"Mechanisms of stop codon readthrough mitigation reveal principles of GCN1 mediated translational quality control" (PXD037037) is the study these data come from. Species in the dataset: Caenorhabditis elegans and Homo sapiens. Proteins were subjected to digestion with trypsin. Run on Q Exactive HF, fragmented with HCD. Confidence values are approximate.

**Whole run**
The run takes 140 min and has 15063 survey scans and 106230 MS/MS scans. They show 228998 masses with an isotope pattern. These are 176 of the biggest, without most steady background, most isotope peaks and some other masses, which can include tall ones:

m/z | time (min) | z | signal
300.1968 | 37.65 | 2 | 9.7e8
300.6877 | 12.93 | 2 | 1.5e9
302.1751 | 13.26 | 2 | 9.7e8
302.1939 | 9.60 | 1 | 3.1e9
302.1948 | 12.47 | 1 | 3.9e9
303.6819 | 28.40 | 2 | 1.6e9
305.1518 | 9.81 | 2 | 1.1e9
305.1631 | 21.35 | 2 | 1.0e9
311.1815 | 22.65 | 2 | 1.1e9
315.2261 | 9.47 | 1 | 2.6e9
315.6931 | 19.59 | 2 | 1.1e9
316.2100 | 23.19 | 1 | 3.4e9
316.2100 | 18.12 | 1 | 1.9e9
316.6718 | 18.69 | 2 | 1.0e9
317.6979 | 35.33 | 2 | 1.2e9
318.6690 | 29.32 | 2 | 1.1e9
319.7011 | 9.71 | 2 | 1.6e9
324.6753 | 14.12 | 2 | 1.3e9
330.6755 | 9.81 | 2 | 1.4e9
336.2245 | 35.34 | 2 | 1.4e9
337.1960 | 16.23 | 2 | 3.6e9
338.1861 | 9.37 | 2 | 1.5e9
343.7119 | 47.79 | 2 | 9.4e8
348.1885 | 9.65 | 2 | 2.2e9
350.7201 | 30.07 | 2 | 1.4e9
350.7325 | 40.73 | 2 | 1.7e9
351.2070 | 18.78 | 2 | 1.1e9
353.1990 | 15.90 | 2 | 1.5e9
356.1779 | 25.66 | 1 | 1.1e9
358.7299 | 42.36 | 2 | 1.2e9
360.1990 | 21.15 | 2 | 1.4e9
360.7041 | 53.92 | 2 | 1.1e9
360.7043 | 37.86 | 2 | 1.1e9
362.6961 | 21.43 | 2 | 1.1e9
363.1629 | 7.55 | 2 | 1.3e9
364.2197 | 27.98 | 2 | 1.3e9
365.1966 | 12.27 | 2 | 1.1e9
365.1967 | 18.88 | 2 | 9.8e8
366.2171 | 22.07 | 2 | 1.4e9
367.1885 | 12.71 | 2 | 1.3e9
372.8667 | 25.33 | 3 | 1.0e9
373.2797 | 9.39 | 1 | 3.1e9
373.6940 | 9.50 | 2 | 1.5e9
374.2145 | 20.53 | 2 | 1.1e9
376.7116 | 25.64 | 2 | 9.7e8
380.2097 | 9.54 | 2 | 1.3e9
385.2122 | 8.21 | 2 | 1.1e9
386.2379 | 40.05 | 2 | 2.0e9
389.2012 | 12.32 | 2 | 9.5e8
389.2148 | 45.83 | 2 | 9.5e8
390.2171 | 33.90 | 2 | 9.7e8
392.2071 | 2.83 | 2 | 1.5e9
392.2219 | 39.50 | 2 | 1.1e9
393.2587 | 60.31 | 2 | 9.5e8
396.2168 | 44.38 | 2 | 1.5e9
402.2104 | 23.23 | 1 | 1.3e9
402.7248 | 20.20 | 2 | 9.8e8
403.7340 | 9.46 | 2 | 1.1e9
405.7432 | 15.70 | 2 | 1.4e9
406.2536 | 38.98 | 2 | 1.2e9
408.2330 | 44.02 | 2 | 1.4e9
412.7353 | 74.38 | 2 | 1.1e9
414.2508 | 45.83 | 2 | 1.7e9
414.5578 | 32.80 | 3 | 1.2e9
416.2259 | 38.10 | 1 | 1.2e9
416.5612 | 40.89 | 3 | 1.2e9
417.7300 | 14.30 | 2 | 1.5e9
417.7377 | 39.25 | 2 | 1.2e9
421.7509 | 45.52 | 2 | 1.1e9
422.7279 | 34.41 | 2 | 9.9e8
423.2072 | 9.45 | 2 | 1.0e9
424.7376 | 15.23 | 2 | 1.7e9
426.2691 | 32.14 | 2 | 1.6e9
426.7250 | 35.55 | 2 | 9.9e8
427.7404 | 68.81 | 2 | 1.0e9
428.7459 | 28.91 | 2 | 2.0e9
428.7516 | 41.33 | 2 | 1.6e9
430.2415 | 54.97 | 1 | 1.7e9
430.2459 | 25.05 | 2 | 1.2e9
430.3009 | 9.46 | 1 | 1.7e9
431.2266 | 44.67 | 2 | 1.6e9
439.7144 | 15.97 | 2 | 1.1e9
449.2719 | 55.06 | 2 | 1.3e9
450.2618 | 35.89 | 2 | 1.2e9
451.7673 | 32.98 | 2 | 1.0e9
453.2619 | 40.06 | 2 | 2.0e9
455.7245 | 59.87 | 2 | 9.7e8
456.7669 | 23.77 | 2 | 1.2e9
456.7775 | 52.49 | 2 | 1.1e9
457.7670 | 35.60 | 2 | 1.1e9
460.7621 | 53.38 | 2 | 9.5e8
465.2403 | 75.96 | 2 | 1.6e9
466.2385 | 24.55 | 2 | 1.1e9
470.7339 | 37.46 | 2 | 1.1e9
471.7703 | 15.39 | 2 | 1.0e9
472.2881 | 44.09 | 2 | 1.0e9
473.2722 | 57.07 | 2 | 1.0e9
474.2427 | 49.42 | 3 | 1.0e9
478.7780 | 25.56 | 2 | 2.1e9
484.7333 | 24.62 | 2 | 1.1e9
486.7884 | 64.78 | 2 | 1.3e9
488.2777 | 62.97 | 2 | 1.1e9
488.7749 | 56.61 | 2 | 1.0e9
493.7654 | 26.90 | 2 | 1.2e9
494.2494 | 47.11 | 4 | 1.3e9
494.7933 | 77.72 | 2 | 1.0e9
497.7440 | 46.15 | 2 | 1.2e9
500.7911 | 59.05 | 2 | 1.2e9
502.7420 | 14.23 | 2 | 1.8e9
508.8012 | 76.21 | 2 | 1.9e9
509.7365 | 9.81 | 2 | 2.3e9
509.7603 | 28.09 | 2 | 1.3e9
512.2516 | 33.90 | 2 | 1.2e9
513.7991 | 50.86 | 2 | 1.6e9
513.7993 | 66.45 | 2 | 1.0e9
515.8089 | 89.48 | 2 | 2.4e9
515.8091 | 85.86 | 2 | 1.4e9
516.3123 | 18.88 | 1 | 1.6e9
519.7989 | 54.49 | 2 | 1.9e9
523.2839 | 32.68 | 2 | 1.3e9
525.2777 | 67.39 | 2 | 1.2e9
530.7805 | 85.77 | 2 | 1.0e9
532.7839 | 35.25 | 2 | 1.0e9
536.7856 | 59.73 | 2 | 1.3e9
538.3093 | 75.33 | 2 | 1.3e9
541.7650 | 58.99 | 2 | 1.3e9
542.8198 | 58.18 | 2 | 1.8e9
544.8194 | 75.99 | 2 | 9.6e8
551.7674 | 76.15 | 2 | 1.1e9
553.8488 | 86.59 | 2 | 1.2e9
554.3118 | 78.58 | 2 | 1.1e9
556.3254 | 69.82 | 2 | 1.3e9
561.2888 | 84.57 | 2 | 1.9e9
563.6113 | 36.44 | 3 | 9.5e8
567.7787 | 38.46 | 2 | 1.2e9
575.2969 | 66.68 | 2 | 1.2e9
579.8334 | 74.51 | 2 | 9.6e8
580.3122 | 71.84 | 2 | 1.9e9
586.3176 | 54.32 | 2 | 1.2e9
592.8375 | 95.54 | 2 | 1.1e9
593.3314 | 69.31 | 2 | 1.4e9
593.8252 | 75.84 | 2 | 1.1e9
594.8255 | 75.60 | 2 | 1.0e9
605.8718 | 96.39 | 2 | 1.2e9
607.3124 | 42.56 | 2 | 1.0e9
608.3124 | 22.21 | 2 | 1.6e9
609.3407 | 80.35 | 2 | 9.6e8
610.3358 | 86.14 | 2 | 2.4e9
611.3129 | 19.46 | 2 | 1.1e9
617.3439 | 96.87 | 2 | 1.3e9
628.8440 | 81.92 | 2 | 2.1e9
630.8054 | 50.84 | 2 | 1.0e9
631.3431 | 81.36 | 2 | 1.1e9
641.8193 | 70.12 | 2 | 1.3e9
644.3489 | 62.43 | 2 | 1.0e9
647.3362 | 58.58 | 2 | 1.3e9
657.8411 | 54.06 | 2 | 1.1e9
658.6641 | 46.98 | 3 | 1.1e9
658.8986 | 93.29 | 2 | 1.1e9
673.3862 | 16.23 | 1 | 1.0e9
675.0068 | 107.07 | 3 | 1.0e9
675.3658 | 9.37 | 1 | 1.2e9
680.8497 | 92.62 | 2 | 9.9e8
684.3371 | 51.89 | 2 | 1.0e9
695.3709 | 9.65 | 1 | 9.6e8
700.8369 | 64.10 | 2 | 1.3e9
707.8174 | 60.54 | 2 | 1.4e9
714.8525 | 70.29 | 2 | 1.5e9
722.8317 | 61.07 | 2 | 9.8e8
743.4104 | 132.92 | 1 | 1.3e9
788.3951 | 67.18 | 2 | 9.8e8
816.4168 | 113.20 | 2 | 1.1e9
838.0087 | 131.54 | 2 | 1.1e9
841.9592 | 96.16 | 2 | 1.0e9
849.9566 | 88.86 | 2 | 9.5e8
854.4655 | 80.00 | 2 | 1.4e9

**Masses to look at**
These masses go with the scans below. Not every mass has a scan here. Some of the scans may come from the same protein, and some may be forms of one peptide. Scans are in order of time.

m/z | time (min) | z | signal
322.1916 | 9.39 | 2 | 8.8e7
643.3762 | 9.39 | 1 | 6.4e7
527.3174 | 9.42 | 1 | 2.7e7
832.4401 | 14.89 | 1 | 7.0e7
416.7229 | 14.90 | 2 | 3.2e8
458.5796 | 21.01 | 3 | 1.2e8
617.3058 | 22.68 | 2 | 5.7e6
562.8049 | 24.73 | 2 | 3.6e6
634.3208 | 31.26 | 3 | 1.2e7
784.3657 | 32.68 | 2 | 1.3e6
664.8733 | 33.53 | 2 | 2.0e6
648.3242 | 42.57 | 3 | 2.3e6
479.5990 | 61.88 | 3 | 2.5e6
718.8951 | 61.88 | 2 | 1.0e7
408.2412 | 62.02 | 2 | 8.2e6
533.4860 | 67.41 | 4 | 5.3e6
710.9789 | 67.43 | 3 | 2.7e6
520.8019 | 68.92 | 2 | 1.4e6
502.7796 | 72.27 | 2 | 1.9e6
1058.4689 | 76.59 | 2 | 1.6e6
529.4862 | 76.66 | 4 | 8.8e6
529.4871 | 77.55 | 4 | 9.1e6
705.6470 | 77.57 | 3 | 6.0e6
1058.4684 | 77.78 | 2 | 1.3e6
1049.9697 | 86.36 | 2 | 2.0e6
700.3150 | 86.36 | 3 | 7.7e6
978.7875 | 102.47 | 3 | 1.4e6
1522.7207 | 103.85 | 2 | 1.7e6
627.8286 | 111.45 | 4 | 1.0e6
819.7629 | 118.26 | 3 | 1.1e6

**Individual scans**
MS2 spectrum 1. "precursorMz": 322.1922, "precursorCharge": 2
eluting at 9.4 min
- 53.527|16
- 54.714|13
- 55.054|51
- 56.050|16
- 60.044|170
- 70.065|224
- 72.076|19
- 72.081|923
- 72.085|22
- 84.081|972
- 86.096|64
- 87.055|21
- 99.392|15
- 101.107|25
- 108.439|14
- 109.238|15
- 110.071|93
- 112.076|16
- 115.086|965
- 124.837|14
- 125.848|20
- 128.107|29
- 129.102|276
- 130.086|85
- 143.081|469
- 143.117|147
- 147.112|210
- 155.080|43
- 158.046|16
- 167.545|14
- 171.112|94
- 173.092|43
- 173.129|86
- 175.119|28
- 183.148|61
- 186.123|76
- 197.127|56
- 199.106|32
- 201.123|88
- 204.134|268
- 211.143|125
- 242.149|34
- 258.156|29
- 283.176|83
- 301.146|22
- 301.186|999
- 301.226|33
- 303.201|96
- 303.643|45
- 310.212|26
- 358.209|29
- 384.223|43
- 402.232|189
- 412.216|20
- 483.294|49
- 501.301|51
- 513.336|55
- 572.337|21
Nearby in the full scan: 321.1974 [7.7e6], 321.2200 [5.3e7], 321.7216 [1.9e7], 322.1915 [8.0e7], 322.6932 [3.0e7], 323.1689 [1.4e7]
Sequences that fit:
1. AAVTPGK: fairly confident
Annotated peaks:
70.07 → imm. P
72.08 → imm. V
84.08 → imm. K-NH3
101.11 → imm. K
115.09 → a(2)
129.10 → y(1)-H2O
130.09 → y(1)-NH3
143.08 → b(2)
143.12 → int AV-CO
147.11 → y(1)
155.08 → int PG
171.11 → int AV
173.13 → int VT-CO
186.12 → y(2)-H2O
199.11 → int TP
201.12 → int VT
204.13 → y(2)
242.15 → b(3)
283.18 → y(3)-H2O
301.19 → y(3)
384.22 → y(4)-H2O
402.23 → y(4)
483.29 → y(5)-H2O
501.30 → y(5)
572.34 → y(6)

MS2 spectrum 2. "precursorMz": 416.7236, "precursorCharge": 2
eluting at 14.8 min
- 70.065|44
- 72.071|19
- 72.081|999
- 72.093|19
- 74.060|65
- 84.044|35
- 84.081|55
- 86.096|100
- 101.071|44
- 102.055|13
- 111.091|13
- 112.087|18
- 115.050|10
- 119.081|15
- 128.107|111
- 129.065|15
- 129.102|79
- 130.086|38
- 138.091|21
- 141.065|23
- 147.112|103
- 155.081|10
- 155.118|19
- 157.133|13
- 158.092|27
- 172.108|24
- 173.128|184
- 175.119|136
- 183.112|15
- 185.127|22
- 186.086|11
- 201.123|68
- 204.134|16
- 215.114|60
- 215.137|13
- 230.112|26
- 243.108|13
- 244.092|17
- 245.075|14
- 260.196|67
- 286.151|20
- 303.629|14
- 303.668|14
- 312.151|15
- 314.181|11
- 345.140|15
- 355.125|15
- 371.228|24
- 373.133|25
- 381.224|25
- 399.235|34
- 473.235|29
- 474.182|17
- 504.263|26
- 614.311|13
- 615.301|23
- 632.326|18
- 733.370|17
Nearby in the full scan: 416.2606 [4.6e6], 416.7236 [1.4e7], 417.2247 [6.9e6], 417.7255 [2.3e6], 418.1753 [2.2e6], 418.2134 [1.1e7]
Sequences that fit:
1. VTQDELK: confident
Annotated peaks:
72.08 → imm. V
74.06 → imm. T
84.04 → imm. E-H2O
84.08 → imm. K-NH3
86.10 → imm. L/I
101.07 → imm. Q
102.06 → imm. E
129.10 → y(1)-H2O
130.09 → y(1)-NH3
147.11 → y(1)
173.13 → a(2)
183.11 → b(2)-H2O
201.12 → b(2)
230.11 → int TQ
244.09 → int QD
245.08 → int DE
260.20 → y(2)
312.15 → b(3)-NH3
345.14 → int TQD
355.13 → int QDE-H2O
371.23 → y(3)-H2O
373.13 → int QDE
474.18 → int TQDE
504.26 → y(4)
614.31 → y(5)-H2O
615.30 → y(5)-NH3
632.33 → y(5)
733.37 → y(6)

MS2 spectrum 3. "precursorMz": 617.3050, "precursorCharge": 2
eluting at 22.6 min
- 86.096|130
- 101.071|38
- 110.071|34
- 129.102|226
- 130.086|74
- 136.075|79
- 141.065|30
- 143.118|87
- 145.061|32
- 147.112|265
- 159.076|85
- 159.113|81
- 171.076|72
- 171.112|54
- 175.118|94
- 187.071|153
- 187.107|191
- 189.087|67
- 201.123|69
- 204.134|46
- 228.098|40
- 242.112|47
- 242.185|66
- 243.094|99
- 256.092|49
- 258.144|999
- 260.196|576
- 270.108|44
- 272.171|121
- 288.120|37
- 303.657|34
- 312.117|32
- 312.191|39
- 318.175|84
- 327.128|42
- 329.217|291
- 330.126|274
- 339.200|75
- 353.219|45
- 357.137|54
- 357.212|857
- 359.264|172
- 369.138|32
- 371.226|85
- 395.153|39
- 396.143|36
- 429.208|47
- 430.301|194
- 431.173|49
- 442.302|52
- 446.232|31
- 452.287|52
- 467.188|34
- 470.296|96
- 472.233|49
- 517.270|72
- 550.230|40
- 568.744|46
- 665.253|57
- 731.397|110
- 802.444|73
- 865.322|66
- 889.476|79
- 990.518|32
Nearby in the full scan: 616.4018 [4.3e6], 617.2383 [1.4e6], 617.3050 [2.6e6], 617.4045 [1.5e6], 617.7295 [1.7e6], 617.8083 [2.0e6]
Sequences that fit:
1. AN[+0.9840]GTSALTAQNGK: confident
Annotated peaks:
86.10 → imm. L/I
101.07 → imm. Q
129.10 → y(1)-H2O
130.09 → y(1)-NH3
147.11 → y(1)
159.08 → a(2)
187.07 → b(2)
187.11 → y(2)-NH3
204.13 → y(2)
318.18 → y(3)
327.13 → b(4)-H2O
357.21 → int ALTA
429.21 → y(4)-NH3
446.23 → y(4)
517.27 → y(5)
731.40 → y(7)
802.44 → y(8)
889.48 → y(9)
990.52 → y(10)

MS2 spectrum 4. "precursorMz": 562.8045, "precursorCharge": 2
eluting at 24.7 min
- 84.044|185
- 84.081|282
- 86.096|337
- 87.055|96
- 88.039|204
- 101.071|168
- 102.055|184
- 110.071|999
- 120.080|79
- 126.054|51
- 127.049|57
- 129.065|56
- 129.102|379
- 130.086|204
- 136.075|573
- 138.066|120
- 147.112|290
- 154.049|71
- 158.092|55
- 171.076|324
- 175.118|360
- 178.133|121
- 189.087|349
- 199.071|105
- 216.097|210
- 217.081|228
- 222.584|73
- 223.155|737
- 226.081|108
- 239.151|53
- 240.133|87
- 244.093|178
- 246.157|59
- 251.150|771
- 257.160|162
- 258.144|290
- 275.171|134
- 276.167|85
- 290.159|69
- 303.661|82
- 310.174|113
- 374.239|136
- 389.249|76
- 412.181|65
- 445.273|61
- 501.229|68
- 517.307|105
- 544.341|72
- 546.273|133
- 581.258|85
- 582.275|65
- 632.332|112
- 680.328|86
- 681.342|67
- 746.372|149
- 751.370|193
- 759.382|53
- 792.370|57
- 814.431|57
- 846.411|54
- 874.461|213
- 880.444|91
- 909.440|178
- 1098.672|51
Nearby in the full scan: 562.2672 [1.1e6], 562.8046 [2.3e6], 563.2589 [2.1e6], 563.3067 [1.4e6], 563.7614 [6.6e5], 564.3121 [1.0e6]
Sequences that fit:
1. HLSAGDVAVQK: confident
Annotated peaks:
84.04 → imm. Q-NH3
84.08 → imm. K-NH3
86.10 → imm. L/I
88.04 → imm. D
101.07 → imm. Q
110.07 → imm. H
129.07 → int AG
129.10 → y(1)-H2O
130.09 → y(1)-NH3
147.11 → y(1)
216.10 → int SAG
223.16 → a(2)
244.09 → int AGD
251.15 → b(2)
257.16 → y(2)-H2O
258.14 → y(2)-NH3
275.17 → y(2)
374.24 → y(3)
445.27 → y(4)
544.34 → y(5)
581.26 → b(6)
680.33 → b(7)
751.37 → b(8)
874.46 → y(9)

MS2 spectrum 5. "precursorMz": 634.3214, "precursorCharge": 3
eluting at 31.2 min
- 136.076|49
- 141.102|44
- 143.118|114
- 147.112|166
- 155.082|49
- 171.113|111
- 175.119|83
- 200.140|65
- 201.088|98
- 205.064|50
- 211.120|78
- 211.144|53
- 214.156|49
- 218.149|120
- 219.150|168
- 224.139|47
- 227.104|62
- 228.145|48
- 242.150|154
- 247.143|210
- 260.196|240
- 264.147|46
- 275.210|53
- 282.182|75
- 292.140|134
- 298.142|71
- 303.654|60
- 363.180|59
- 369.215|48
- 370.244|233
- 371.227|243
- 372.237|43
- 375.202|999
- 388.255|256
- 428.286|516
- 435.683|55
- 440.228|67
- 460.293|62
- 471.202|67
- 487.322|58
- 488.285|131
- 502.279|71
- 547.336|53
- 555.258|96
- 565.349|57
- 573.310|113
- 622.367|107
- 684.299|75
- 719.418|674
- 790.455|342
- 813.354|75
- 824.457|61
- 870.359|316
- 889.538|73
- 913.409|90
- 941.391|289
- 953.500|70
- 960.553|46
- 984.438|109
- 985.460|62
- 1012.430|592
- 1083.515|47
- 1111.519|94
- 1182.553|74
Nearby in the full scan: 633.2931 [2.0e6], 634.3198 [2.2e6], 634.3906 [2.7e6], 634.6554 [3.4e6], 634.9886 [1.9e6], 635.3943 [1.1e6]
Sequences that fit:
1. ARPDDEEGAAVAPGHPLAK: confident
Annotated peaks:
143.12 → int AV-CO
147.11 → y(1)
155.08 → int PG
171.11 → int AV
200.14 → y(2)-H2O
211.12 → b(2)-NH3
211.14 → int PL
218.15 → y(2)
228.15 → b(2)
242.15 → int AAV
282.18 → int PLA
292.14 → int PGH
363.18 → int APGH
428.29 → y(4)
435.68 → b(8)(2+)
440.23 → b(4)
471.20 → b(9)(2+)
502.28 → int PGHPL
555.26 → b(5)
565.35 → y(5)
573.31 → int PGHPLA
622.37 → y(6)
684.30 → b(6)
719.42 → y(7)
790.46 → y(8)
870.36 → b(8)
889.54 → y(9)
941.39 → b(9)
960.55 → y(10)
984.44 → a(10)
1012.43 → b(10)
1111.52 → b(11)
1182.55 → b(12)

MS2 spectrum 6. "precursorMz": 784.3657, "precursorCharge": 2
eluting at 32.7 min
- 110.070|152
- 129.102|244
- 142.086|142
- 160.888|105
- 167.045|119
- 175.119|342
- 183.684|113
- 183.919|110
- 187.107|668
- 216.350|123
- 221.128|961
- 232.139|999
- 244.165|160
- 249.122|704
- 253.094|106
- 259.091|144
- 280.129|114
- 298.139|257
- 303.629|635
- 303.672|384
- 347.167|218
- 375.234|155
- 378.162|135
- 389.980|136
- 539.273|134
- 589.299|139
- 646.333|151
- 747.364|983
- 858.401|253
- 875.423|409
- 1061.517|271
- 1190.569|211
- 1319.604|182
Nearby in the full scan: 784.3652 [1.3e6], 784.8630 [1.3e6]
Sequences that fit:
1. TFEEK[+58.0055]QGTEIDGR: leaning
Annotated peaks:
175.12 → y(1)
221.13 → a(2)
232.14 → y(2)
249.12 → b(2)
259.09 → int EE
347.17 → y(3)
378.16 → b(3)
589.30 → y(5)
747.36 → y(7)
858.40 → y(8)-NH3
875.42 → y(8)
1061.52 → y(9)
1190.57 → y(10)
1319.60 → y(11)

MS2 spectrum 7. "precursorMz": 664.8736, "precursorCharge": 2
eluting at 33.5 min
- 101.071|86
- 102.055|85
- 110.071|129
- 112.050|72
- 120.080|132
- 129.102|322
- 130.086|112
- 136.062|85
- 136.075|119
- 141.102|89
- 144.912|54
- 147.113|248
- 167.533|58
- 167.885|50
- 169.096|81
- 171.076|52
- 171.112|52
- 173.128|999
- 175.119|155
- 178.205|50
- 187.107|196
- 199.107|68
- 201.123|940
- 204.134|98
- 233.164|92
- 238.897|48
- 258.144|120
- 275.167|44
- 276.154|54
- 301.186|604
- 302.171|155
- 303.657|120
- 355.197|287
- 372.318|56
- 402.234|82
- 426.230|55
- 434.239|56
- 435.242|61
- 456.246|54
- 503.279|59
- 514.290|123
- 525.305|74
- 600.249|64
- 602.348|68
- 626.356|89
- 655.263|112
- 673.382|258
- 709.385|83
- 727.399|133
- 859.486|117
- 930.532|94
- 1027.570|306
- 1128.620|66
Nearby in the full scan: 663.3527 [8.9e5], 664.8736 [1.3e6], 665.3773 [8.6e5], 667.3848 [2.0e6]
Sequences that fit:
1. TVTPAK[+58.0055]AVTTPGK: leaning
Annotated peaks:
129.10 → y(1)-H2O
130.09 → y(1)-NH3
141.10 → int PA-CO
147.11 → y(1)
169.10 → int PA
171.11 → int AV
173.13 → a(2)
187.11 → y(2)-NH3
199.11 → int TP
201.12 → b(2)
204.13 → y(2)
258.14 → int AK[+58.0055]
301.19 → y(3)
302.17 → b(3)
355.20 → b(7)-H2O(2+)
402.23 → y(4)
456.25 → int TPAK[+58.0055]
503.28 → y(5)
514.29 → y(10)(2+)
525.31 → int PAK[+58.0055]AV
602.35 → y(6)
673.38 → y(7)
709.39 → b(7)-H2O
727.40 → b(7)
859.49 → y(8)
930.53 → y(9)
1027.57 → y(10)
1128.62 → y(11)

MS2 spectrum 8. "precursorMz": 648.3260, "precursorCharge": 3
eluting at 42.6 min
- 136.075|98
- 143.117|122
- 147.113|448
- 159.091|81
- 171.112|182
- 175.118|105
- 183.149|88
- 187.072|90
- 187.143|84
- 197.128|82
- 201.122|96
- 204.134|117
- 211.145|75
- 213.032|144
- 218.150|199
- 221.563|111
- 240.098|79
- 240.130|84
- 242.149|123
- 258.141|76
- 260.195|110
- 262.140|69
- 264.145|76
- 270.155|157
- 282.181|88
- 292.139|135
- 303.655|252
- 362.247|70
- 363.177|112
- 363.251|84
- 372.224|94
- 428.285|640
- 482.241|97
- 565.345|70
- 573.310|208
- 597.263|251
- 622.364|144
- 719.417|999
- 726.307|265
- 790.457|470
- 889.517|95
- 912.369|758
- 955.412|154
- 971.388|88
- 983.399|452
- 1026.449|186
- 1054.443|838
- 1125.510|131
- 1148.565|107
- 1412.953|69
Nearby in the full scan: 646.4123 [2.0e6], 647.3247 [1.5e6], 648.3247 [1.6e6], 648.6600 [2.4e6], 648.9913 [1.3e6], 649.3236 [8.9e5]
Compared with scan 5, this peptide measures about 42.01 Da heavier. Recurring here: that scan's y(1), y(2), y(4), y(5), y(6), y(7) and y(8). Moved by the same mass: that scan's b(2) to 270.16, b(4) to 482.24, b(5) to 597.26, b(6) to 726.31, b(8) to 912.37.
Sequences that fit:
1. [+42.0106]-ARPDDEEGAAVAPGHPLAK: confident
Annotated peaks:
143.12 → int AV-CO
147.11 → y(1)
171.11 → int AV
183.15 → int PL-CO
187.07 → int EG
201.12 → y(2)-NH3
211.15 → int PL
218.15 → y(2)
242.15 → int AAV
270.16 → b(2)
282.18 → int PLA
292.14 → int PGH
363.18 → int APGH
428.29 → y(4)
482.24 → b(4)
565.35 → y(5)
573.31 → int PGHPLA
597.26 → b(5)
622.36 → y(6)
719.42 → y(7)
726.31 → b(6)
790.46 → y(8)
889.52 → y(9)
912.37 → b(8)
955.41 → a(9)
983.40 → b(9)
1026.45 → a(10)
1054.44 → b(10)

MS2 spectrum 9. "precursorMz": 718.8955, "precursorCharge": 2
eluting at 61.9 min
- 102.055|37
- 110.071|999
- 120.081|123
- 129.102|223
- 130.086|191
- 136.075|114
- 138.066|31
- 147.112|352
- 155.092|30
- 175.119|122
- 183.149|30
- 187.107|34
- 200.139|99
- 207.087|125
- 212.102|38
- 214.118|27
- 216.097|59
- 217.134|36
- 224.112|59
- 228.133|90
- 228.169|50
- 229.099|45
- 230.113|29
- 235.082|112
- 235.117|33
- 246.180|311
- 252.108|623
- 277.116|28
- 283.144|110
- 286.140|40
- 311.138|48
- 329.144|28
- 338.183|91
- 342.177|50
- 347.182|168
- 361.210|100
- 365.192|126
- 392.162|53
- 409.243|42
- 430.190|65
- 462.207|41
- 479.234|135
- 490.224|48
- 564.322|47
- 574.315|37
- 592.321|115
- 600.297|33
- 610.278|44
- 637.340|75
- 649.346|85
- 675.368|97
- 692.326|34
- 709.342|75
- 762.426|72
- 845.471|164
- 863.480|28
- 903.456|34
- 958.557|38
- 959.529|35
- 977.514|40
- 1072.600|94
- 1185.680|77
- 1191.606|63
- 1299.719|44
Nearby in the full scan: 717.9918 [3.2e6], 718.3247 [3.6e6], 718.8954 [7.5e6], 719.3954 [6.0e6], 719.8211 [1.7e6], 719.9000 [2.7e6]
Sequences that fit:
1. HNINIGITNVDVK: confident
Annotated peaks:
110.07 → imm. H
129.10 → y(1)-H2O
130.09 → y(1)-NH3
147.11 → y(1)
200.14 → int NI-CO
214.12 → int NV
216.10 → int TN
224.11 → a(2)
228.13 → int NI
228.17 → y(2)-H2O
235.08 → b(2)-NH3
246.18 → y(2)
252.11 → b(2)
329.14 → int NVD
338.18 → y(6)(2+)
342.18 → int NIN
347.18 → b(3)-H2O
361.21 → y(3)
365.19 → b(3)
430.19 → int TNVD
462.21 → b(4)-NH3
479.23 → b(4)
564.32 → a(5)
574.32 → y(5)
592.32 → b(5)
649.35 → b(6)
675.37 → y(6)
762.43 → b(7)
845.47 → y(8)
863.48 → b(8)
958.56 → y(9)
977.51 → b(9)
1072.60 → y(10)
1185.68 → y(11)
1191.61 → b(11)
1299.72 → y(12)

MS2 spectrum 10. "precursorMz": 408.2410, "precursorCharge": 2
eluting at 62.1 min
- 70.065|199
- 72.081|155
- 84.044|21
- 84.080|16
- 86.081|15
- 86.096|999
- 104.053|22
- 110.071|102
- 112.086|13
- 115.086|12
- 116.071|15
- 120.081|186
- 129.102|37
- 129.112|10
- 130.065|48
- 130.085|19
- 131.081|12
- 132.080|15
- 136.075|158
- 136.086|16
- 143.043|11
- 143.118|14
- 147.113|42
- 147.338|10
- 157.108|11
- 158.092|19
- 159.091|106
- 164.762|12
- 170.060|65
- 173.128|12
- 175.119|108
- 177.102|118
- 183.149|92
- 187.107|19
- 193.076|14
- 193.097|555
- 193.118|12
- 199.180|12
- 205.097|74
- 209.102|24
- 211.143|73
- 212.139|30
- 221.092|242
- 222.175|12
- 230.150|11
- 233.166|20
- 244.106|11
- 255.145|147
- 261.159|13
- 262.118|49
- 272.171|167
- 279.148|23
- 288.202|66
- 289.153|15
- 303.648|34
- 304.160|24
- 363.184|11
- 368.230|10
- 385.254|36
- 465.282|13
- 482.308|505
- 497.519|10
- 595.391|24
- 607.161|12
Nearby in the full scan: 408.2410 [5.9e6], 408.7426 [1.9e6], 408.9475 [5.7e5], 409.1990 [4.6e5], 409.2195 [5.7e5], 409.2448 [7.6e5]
Sequences that fit:
1. GYLPLPR: confident
Annotated peaks:
70.07 → imm. P
86.10 → imm. L/I
112.09 → imm. R-NH3
129.11 → imm. R
136.08 → imm. Y
157.11 → y(1)-H2O
158.09 → y(1)-NH3
175.12 → y(1)
183.15 → int LP-CO
193.10 → a(2)
211.14 → int LP
221.09 → b(2)
255.15 → y(2)-NH3
272.17 → y(2)
368.23 → y(3)-NH3
385.25 → y(3)
465.28 → y(4)-NH3
482.31 → y(4)
595.39 → y(5)

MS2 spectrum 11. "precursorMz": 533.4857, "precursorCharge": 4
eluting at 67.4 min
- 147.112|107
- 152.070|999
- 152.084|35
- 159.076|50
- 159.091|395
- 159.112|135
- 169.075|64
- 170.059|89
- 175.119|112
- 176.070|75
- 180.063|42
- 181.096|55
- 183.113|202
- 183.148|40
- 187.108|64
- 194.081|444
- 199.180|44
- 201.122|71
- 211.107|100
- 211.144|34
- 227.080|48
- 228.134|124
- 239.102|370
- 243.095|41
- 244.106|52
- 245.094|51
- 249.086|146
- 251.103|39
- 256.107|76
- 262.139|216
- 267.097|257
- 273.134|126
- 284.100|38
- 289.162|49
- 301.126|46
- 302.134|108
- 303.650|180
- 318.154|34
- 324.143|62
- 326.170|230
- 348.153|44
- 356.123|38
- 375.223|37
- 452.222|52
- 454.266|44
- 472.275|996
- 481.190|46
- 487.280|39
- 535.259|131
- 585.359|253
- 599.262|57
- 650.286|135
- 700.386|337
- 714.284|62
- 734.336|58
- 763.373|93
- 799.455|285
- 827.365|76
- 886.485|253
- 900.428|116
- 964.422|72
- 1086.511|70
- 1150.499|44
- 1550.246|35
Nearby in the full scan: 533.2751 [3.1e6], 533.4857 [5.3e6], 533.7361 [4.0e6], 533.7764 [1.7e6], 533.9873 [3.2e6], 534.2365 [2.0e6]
Sequences that fit:
1. LNWGEPM[+15.9949]HWHLDM[+15.9949]YNR: fairly confident
Annotated peaks:
159.09 → imm. W
175.12 → y(1)
211.11 → b(2)-NH3
228.13 → b(2)
289.16 → y(2)
452.22 → y(3)
535.26 → y(4)-CH4SO
599.26 → y(4)
650.29 → y(5)-CH4SO
714.28 → y(5)
763.37 → y(6)-CH4SO
827.37 → y(6)
900.43 → y(7)-CH4SO
964.42 → y(7)
1086.51 → y(8)-CH4SO
1150.50 → y(8)

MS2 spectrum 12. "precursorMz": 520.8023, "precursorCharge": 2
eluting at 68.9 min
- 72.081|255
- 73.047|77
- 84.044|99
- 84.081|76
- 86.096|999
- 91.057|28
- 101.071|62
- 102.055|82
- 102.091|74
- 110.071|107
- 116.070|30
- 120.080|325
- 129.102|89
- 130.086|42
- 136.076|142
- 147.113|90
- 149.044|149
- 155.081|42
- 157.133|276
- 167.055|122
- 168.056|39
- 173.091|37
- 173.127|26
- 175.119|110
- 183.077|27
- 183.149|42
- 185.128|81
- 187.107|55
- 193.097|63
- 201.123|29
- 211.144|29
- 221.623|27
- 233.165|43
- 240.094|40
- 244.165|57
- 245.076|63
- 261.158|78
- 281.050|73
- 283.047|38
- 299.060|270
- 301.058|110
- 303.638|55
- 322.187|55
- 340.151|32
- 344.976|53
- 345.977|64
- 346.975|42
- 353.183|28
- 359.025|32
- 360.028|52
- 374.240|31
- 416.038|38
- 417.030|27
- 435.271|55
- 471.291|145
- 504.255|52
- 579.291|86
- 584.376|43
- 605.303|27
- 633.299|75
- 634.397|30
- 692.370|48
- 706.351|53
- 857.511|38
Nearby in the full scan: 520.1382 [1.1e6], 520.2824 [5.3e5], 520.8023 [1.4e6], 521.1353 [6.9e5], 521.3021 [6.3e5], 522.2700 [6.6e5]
Sequences that fit:
1. EDIVIPLNK: confident
Annotated peaks:
72.08 → imm. V
84.04 → imm. E-H2O
84.08 → imm. K-NH3
86.10 → imm. L/I
102.06 → a(1)
129.10 → y(1)-H2O
130.09 → y(1)-NH3
147.11 → y(1)
245.08 → b(2)
261.16 → y(2)
340.15 → b(3)-H2O
374.24 → y(3)
471.29 → y(4)
584.38 → y(5)

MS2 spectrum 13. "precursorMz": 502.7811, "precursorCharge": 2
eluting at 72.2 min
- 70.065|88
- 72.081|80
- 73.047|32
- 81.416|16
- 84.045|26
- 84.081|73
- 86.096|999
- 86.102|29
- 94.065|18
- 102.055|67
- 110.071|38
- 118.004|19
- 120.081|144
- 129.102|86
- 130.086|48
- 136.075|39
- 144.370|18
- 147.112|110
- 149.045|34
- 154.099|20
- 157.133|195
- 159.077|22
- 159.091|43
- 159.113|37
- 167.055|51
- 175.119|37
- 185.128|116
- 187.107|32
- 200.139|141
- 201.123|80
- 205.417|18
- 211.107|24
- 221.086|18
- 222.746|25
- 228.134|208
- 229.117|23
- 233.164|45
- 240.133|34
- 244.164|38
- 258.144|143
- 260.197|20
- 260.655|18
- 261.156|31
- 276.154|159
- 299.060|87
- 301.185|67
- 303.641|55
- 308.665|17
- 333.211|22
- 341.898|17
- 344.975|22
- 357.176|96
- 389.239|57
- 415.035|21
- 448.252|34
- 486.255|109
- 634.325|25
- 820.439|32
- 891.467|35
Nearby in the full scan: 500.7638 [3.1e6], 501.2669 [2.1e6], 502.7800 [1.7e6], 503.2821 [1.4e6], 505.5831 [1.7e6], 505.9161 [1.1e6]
Sequences that fit:
1. IASVWFGPK: confident
Annotated peaks:
70.07 → imm. P
72.08 → imm. V
84.08 → imm. K-NH3
86.10 → imm. L/I
120.08 → imm. F
129.10 → y(1)-H2O
130.09 → y(1)-NH3
147.11 → y(1)
157.13 → a(2)
159.08 → int AS
159.09 → imm. W
159.11 → int SV-CO
185.13 → b(2)
187.11 → int SV
240.13 → int ASV-H2O
244.16 → y(2)
258.14 → int ASV
301.19 → y(3)
448.25 → y(4)
634.33 → y(5)
820.44 → y(7)
891.47 → y(8)

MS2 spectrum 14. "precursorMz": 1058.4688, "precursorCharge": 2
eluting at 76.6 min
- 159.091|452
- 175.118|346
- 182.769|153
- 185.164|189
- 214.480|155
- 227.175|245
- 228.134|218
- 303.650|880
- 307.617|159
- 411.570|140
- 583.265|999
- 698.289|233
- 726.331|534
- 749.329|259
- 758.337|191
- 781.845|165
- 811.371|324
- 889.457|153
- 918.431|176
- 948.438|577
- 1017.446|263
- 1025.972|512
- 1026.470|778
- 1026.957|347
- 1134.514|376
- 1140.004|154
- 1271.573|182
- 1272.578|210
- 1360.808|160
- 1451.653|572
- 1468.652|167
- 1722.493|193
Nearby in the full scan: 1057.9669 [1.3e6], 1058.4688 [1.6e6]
Sequences that fit:
1. LNWGEPM[+15.9949]HWHLDMYNR with an M+1 precursor: confident
Annotated peaks:
159.09 → imm. W
175.12 → y(1)
228.13 → b(2)
583.27 → y(4)
698.29 → y(5)
726.33 → y(11)-CH4SO(2+)
749.33 → y(11)-H2O(2+)
758.34 → y(11)(2+)
811.37 → y(6)
948.44 → y(7)
1025.97 → precursor-CH4SO(2+)
1026.47 → precursor-CH4SO(2+) M+1
1134.51 → y(8)
1271.57 → y(9)
1272.58 → y(9) M+1
1451.65 → y(11)-CH4SO

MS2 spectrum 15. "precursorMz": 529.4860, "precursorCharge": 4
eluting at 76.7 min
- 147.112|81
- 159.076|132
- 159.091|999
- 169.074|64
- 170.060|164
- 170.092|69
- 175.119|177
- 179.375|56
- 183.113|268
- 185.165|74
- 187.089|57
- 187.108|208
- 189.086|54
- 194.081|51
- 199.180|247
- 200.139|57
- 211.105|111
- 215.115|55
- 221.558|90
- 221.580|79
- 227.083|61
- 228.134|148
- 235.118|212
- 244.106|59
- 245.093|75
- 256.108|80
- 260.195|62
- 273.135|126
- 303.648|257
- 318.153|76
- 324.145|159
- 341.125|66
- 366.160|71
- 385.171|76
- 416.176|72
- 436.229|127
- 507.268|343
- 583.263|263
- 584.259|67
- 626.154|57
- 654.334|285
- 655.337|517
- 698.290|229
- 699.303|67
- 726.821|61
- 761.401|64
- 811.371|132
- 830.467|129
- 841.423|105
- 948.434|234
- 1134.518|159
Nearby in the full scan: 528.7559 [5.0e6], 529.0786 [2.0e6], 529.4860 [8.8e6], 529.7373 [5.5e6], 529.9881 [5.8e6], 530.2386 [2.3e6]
Against scan 11, this peptide measures about 16.00 Da lighter. Recurring here: that scan's b(2) and y(1). Moved by the same mass: that scan's y(4) to 583.26, y(5) to 698.29, y(6) to 811.37, y(7) to 948.43, y(8) to 1134.52.
Sequences that fit:
1. LNWGEPM[+15.9949]HWHLDMYNR: fairly confident
Annotated peaks:
159.09 → imm. W
175.12 → y(1)
200.14 → a(2)
211.11 → b(2)-NH3
228.13 → b(2)
583.26 → y(4)
584.26 → b(9)(2+)
698.29 → y(5)
811.37 → y(6)
948.43 → y(7)
1134.52 → y(8)

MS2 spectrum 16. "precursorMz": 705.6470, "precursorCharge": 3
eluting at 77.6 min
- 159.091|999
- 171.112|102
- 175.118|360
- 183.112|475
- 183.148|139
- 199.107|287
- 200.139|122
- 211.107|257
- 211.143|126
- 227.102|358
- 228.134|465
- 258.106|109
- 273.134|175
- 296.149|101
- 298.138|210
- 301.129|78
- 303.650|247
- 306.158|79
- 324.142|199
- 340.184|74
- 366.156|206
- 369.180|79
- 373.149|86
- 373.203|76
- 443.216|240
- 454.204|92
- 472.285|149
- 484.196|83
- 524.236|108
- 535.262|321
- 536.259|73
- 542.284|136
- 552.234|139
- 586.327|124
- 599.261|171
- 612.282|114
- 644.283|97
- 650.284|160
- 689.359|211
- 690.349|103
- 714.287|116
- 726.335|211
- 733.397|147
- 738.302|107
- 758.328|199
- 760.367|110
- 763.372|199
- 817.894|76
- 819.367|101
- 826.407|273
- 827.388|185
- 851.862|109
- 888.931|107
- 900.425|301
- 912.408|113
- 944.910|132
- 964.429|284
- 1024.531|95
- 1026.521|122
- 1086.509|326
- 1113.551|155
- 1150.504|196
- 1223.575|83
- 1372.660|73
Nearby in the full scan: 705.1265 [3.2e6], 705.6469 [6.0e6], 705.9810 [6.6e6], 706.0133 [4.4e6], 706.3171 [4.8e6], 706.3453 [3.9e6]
Relative to scan 11, the neutral mass is about 15.99 Da lighter. Recurring here: scan 11's b(2), y(1), y(4), y(5), y(7) and y(8).
Sequences that fit:
1. LNWGEPMHWHLDM[+15.9949]YNR: confident
Annotated peaks:
159.09 → imm. W
175.12 → y(1)
200.14 → a(2)
211.11 → b(2)-NH3
228.13 → b(2)
366.16 → int PMH
373.15 → int WGE
454.20 → b(4)-NH3
535.26 → y(4)-CH4SO
552.23 → int PMHW
599.26 → y(4)
644.28 → y(9)(2+)
650.28 → y(5)-CH4SO
714.29 → y(5)
726.34 → y(11)-CH4SO(2+)
758.33 → y(11)(2+)
763.37 → y(6)-CH4SO
900.43 → y(7)-CH4SO
964.43 → y(7)
1086.51 → y(8)-CH4SO
1150.50 → y(8)
Probably mixed in: LPEAADFGTTSSLHFVHMR/3 at m/z 706.01, with b(2) 211.14, y(2) 306.16, b(3) 340.18, y(3) 443.22, y(4) 542.28, y(6) 826.41, y(8) 1026.52

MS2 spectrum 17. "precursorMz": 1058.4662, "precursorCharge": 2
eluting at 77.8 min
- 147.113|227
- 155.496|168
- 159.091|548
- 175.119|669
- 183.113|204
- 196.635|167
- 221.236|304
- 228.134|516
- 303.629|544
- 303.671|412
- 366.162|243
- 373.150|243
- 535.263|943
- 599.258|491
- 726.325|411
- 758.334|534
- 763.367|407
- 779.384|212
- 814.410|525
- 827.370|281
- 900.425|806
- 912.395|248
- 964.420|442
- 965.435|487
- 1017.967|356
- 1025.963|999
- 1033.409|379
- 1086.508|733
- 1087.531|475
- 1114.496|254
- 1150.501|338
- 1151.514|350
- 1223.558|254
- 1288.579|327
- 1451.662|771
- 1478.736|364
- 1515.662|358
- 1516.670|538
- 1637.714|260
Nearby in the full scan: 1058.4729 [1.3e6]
Sequences that fit:
1. LNWGEPMHWHLDM[+15.9949]YNR with an M+1 precursor: fairly confident
Annotated peaks:
159.09 → imm. W
175.12 → y(1)
228.13 → b(2)
373.15 → int WGE
535.26 → y(4)-CH4SO
599.26 → y(4)
758.33 → y(11)(2+)
763.37 → y(6)-CH4SO
827.37 → y(6)
900.43 → y(7)-CH4SO
964.42 → y(7)
965.44 → b(8)
1025.96 → precursor-CH4SO(2+)
1086.51 → y(8)-CH4SO
1150.50 → y(8)
1151.51 → b(9)
1288.58 → b(10)
1451.66 → y(11)-CH4SO
1515.66 → y(11)
1516.67 → b(12)

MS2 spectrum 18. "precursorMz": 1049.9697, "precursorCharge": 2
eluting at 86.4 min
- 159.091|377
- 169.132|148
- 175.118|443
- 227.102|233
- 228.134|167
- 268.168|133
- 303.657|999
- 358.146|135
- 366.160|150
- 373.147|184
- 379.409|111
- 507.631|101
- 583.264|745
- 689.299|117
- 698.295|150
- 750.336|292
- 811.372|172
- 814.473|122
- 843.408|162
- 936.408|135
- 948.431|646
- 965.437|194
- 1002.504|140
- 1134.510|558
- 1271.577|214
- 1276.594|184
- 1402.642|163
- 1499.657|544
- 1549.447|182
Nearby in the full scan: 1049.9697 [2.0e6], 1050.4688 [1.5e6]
Relative to scan 15, this peptide measures about 15.99 Da lighter. Recurring here: that scan's b(2), y(1), y(4), y(5), y(6), y(7) and y(8).
Sequences that fit:
1. LNWGEPMHWHLDMYNR: confident
Annotated peaks:
159.09 → imm. W
175.12 → y(1)
227.10 → int EP
228.13 → b(2)
366.16 → int PMH
373.15 → int WGE
583.26 → y(4)
689.30 → int PMHWH
698.30 → y(5)
750.34 → y(11)(2+)
811.37 → y(6)
936.41 → y(14)(2+)
948.43 → y(7)
965.44 → b(8)
1134.51 → y(8)
1271.58 → y(9)
1499.66 → y(11)

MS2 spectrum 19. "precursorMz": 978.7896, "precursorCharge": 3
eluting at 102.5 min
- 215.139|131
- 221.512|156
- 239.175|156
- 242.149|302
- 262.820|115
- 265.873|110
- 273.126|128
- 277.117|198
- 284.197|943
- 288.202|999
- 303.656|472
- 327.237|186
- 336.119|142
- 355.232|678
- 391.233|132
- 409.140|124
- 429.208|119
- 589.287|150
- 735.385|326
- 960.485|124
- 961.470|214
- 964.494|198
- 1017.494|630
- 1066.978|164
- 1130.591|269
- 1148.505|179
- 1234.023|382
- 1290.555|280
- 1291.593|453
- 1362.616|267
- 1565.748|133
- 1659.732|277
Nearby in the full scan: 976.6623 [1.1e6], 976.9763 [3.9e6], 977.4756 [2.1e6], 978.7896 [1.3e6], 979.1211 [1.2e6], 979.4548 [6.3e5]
Sequences that fit:
1. GLLALGDYMN[+0.9840]VQC[+57.0215]HAC[+57.0215]IGGTNVGEDIR: doubtful
2. GLLALGDYMNVQ[+0.9840]C[+57.0215]HAC[+57.0215]IGGTNVGEDIR: doubtful
These differ only in where the modification sits.
Annotated peaks for the leading candidate:
242.15 → int ALG
284.20 → b(3)
288.20 → y(2)
327.24 → a(4)
336.12 → int GDY
355.23 → b(4)
589.29 → y(5)
960.49 → y(9)
1017.49 → y(10)
1066.98 → b(20)(2+)
1130.59 → y(11)
1234.02 → y(22)(2+)
1290.56 → y(23)(2+)

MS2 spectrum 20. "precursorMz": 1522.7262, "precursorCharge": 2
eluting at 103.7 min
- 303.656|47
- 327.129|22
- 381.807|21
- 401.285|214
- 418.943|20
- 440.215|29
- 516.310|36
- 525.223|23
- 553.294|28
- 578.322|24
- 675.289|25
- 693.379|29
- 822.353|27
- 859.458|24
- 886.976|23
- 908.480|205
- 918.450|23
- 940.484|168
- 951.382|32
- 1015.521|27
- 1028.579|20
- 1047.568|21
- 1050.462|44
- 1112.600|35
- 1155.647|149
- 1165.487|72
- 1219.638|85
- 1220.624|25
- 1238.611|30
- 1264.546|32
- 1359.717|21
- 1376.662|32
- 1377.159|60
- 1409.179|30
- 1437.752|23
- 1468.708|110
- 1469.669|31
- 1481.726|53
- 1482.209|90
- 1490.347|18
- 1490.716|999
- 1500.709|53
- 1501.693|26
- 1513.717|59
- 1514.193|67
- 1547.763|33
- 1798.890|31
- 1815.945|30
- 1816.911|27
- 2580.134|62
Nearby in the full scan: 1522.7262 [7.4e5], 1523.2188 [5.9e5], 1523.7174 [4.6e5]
Sequences that fit:
1. VEFETSEEVDVTPTFDTM[+15.9949]GLREDLLR: fairly confident
Annotated peaks:
401.29 → y(3)
516.31 → y(4)
675.29 → b(6)-H2O
822.35 → b(7)
908.48 → y(16)-CH4SO(2+)
940.48 → y(16)(2+)
951.38 → b(8)
1050.46 → b(9)
1155.65 → y(10)-CH4SO
1165.49 → b(10)
1219.64 → y(10)
1264.55 → b(11)
1481.73 → y(12)
1490.72 → precursor-CH4SO(2+)
1513.72 → precursor-H2O(2+)
1514.19 → precursor-NH3(2+)
1815.95 → y(16)-CH4SO
2580.13 → b(23)-CH4SO

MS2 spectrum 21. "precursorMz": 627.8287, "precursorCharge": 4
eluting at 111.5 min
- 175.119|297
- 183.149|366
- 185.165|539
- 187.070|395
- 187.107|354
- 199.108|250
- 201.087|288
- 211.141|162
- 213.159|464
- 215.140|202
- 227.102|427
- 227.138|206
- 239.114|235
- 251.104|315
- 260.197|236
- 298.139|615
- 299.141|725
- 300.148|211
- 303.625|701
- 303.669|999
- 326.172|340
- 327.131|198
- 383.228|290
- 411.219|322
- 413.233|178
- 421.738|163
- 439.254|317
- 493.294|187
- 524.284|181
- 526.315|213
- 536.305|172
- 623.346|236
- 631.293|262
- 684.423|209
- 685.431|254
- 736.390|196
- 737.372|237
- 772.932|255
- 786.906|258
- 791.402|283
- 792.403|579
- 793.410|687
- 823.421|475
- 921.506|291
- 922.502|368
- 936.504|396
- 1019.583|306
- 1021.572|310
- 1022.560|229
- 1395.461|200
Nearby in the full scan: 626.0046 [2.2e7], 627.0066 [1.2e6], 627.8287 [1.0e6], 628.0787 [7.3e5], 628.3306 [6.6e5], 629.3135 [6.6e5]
Sequences that fit:
1. SPPELVAEIVLVDDFSDREHLK: fairly confident
Annotated peaks:
260.20 → y(2)
623.35 → b(6)
631.29 → y(10)(2+)
737.37 → y(12)(2+)
786.91 → y(13)(2+)
823.42 → b(8)
936.50 → b(9)

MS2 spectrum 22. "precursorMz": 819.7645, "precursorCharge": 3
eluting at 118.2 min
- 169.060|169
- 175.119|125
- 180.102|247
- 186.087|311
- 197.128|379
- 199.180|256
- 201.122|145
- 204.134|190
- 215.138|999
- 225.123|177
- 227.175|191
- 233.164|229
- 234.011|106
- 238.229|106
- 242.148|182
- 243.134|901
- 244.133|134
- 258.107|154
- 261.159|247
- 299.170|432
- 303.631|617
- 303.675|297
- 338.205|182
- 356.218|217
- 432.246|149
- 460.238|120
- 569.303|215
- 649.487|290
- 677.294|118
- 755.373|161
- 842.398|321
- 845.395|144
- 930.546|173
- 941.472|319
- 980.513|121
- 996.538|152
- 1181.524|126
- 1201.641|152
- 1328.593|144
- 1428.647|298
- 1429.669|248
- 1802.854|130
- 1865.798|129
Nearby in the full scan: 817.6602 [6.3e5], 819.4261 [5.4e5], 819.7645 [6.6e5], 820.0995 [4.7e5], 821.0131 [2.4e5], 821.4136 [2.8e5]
Sequences that fit: none found
Part of the spectrum fits: ELLLGQLFLTEQEVSGEHLDGK/3 at m/z 819.09, with y(2) 204.13, b(2) 243.13, b(3) 356.22, y(4) 432.25, y(5) 569.30, y(7) 755.37, y(8) 842.40, y(9) 941.47

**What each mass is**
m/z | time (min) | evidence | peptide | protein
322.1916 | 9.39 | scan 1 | AAVTPGK | NCL
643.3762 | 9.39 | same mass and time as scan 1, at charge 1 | AAVTPGK | NCL
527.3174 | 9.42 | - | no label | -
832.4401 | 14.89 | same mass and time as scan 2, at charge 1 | VTQDELK | NCL
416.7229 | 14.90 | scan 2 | VTQDELK | NCL
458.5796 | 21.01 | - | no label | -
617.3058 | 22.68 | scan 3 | AN[+0.9840]GTSALTAQNGK | NOLC1
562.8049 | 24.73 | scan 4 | HLSAGDVAVQK | GALNT10
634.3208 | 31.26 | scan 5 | ARPDDEEGAAVAPGHPLAK | FLVCR1
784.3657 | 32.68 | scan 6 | TFEEK[+58.0055]QGTEIDGR (uncertain) | NCL, if the peptide is right
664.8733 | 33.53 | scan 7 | TVTPAK[+58.0055]AVTTPGK (uncertain) | NCL, if the peptide is right
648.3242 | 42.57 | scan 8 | [+42.0106]-ARPDDEEGAAVAPGHPLAK | FLVCR1
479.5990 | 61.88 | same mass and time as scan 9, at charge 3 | HNINIGITNVDVK | FLVCR1
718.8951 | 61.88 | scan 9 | HNINIGITNVDVK | FLVCR1
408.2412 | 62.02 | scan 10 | GYLPLPR | FLVCR1
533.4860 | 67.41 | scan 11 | LNWGEPM[+15.9949]HWHLDM[+15.9949]YNR | NDUFB8
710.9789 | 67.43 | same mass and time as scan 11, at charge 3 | LNWGEPM[+15.9949]HWHLDM[+15.9949]YNR | NDUFB8
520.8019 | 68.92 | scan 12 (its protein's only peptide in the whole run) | EDIVIPLNK | C9orf85 (rests on one peptide)
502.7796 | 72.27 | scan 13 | IASVWFGPK | FLVCR1
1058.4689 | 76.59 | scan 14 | LNWGEPM[+15.9949]HWHLDMYNR with an M+1 precursor | NDUFB8
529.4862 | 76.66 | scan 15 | LNWGEPM[+15.9949]HWHLDMYNR | NDUFB8
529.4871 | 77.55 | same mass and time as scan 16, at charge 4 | LNWGEPMHWHLDM[+15.9949]YNR | NDUFB8
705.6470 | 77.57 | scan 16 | LNWGEPMHWHLDM[+15.9949]YNR | NDUFB8
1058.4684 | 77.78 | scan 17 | LNWGEPMHWHLDM[+15.9949]YNR with an M+1 precursor | NDUFB8
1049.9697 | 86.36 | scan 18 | LNWGEPMHWHLDMYNR | NDUFB8
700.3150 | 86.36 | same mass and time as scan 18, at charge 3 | LNWGEPMHWHLDMYNR | NDUFB8
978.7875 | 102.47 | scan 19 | GLLALGDYMN[+0.9840]VQC[+57.0215]HAC[+57.0215]IGGTNVGEDIR (only a guess) | EIF4A3, if the peptide is right
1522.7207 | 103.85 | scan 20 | VEFETSEEVDVTPTFDTM[+15.9949]GLREDLLR | EIF4A3
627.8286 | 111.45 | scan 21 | SPPELVAEIVLVDDFSDREHLK | GALNT10
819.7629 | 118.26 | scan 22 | no label | -

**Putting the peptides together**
- Scans 1 and 2: 2 peptides of Nucleolin (NCL, P19338, Homo sapiens). These scans cover residues 81-87 and 404-410 of its 710 residues. Scans 6 and 7 may belong here too.
- Scans 4 and 21: 2 peptides of Polypeptide N-acetylgalactosaminyltransferase 10 (GALNT10, Q86SR1, Homo sapiens). These scans cover residues 172-193 and 414-424 of its 603 residues.
- Scans 5, 8, 9, 10 and 13: 4 peptides of Choline/ethanolamine transporter FLVCR1 (FLVCR1, Q9Y5Y0, Homo sapiens). These scans cover residues 2-27, 224-232 and 518-530 of its 555 residues.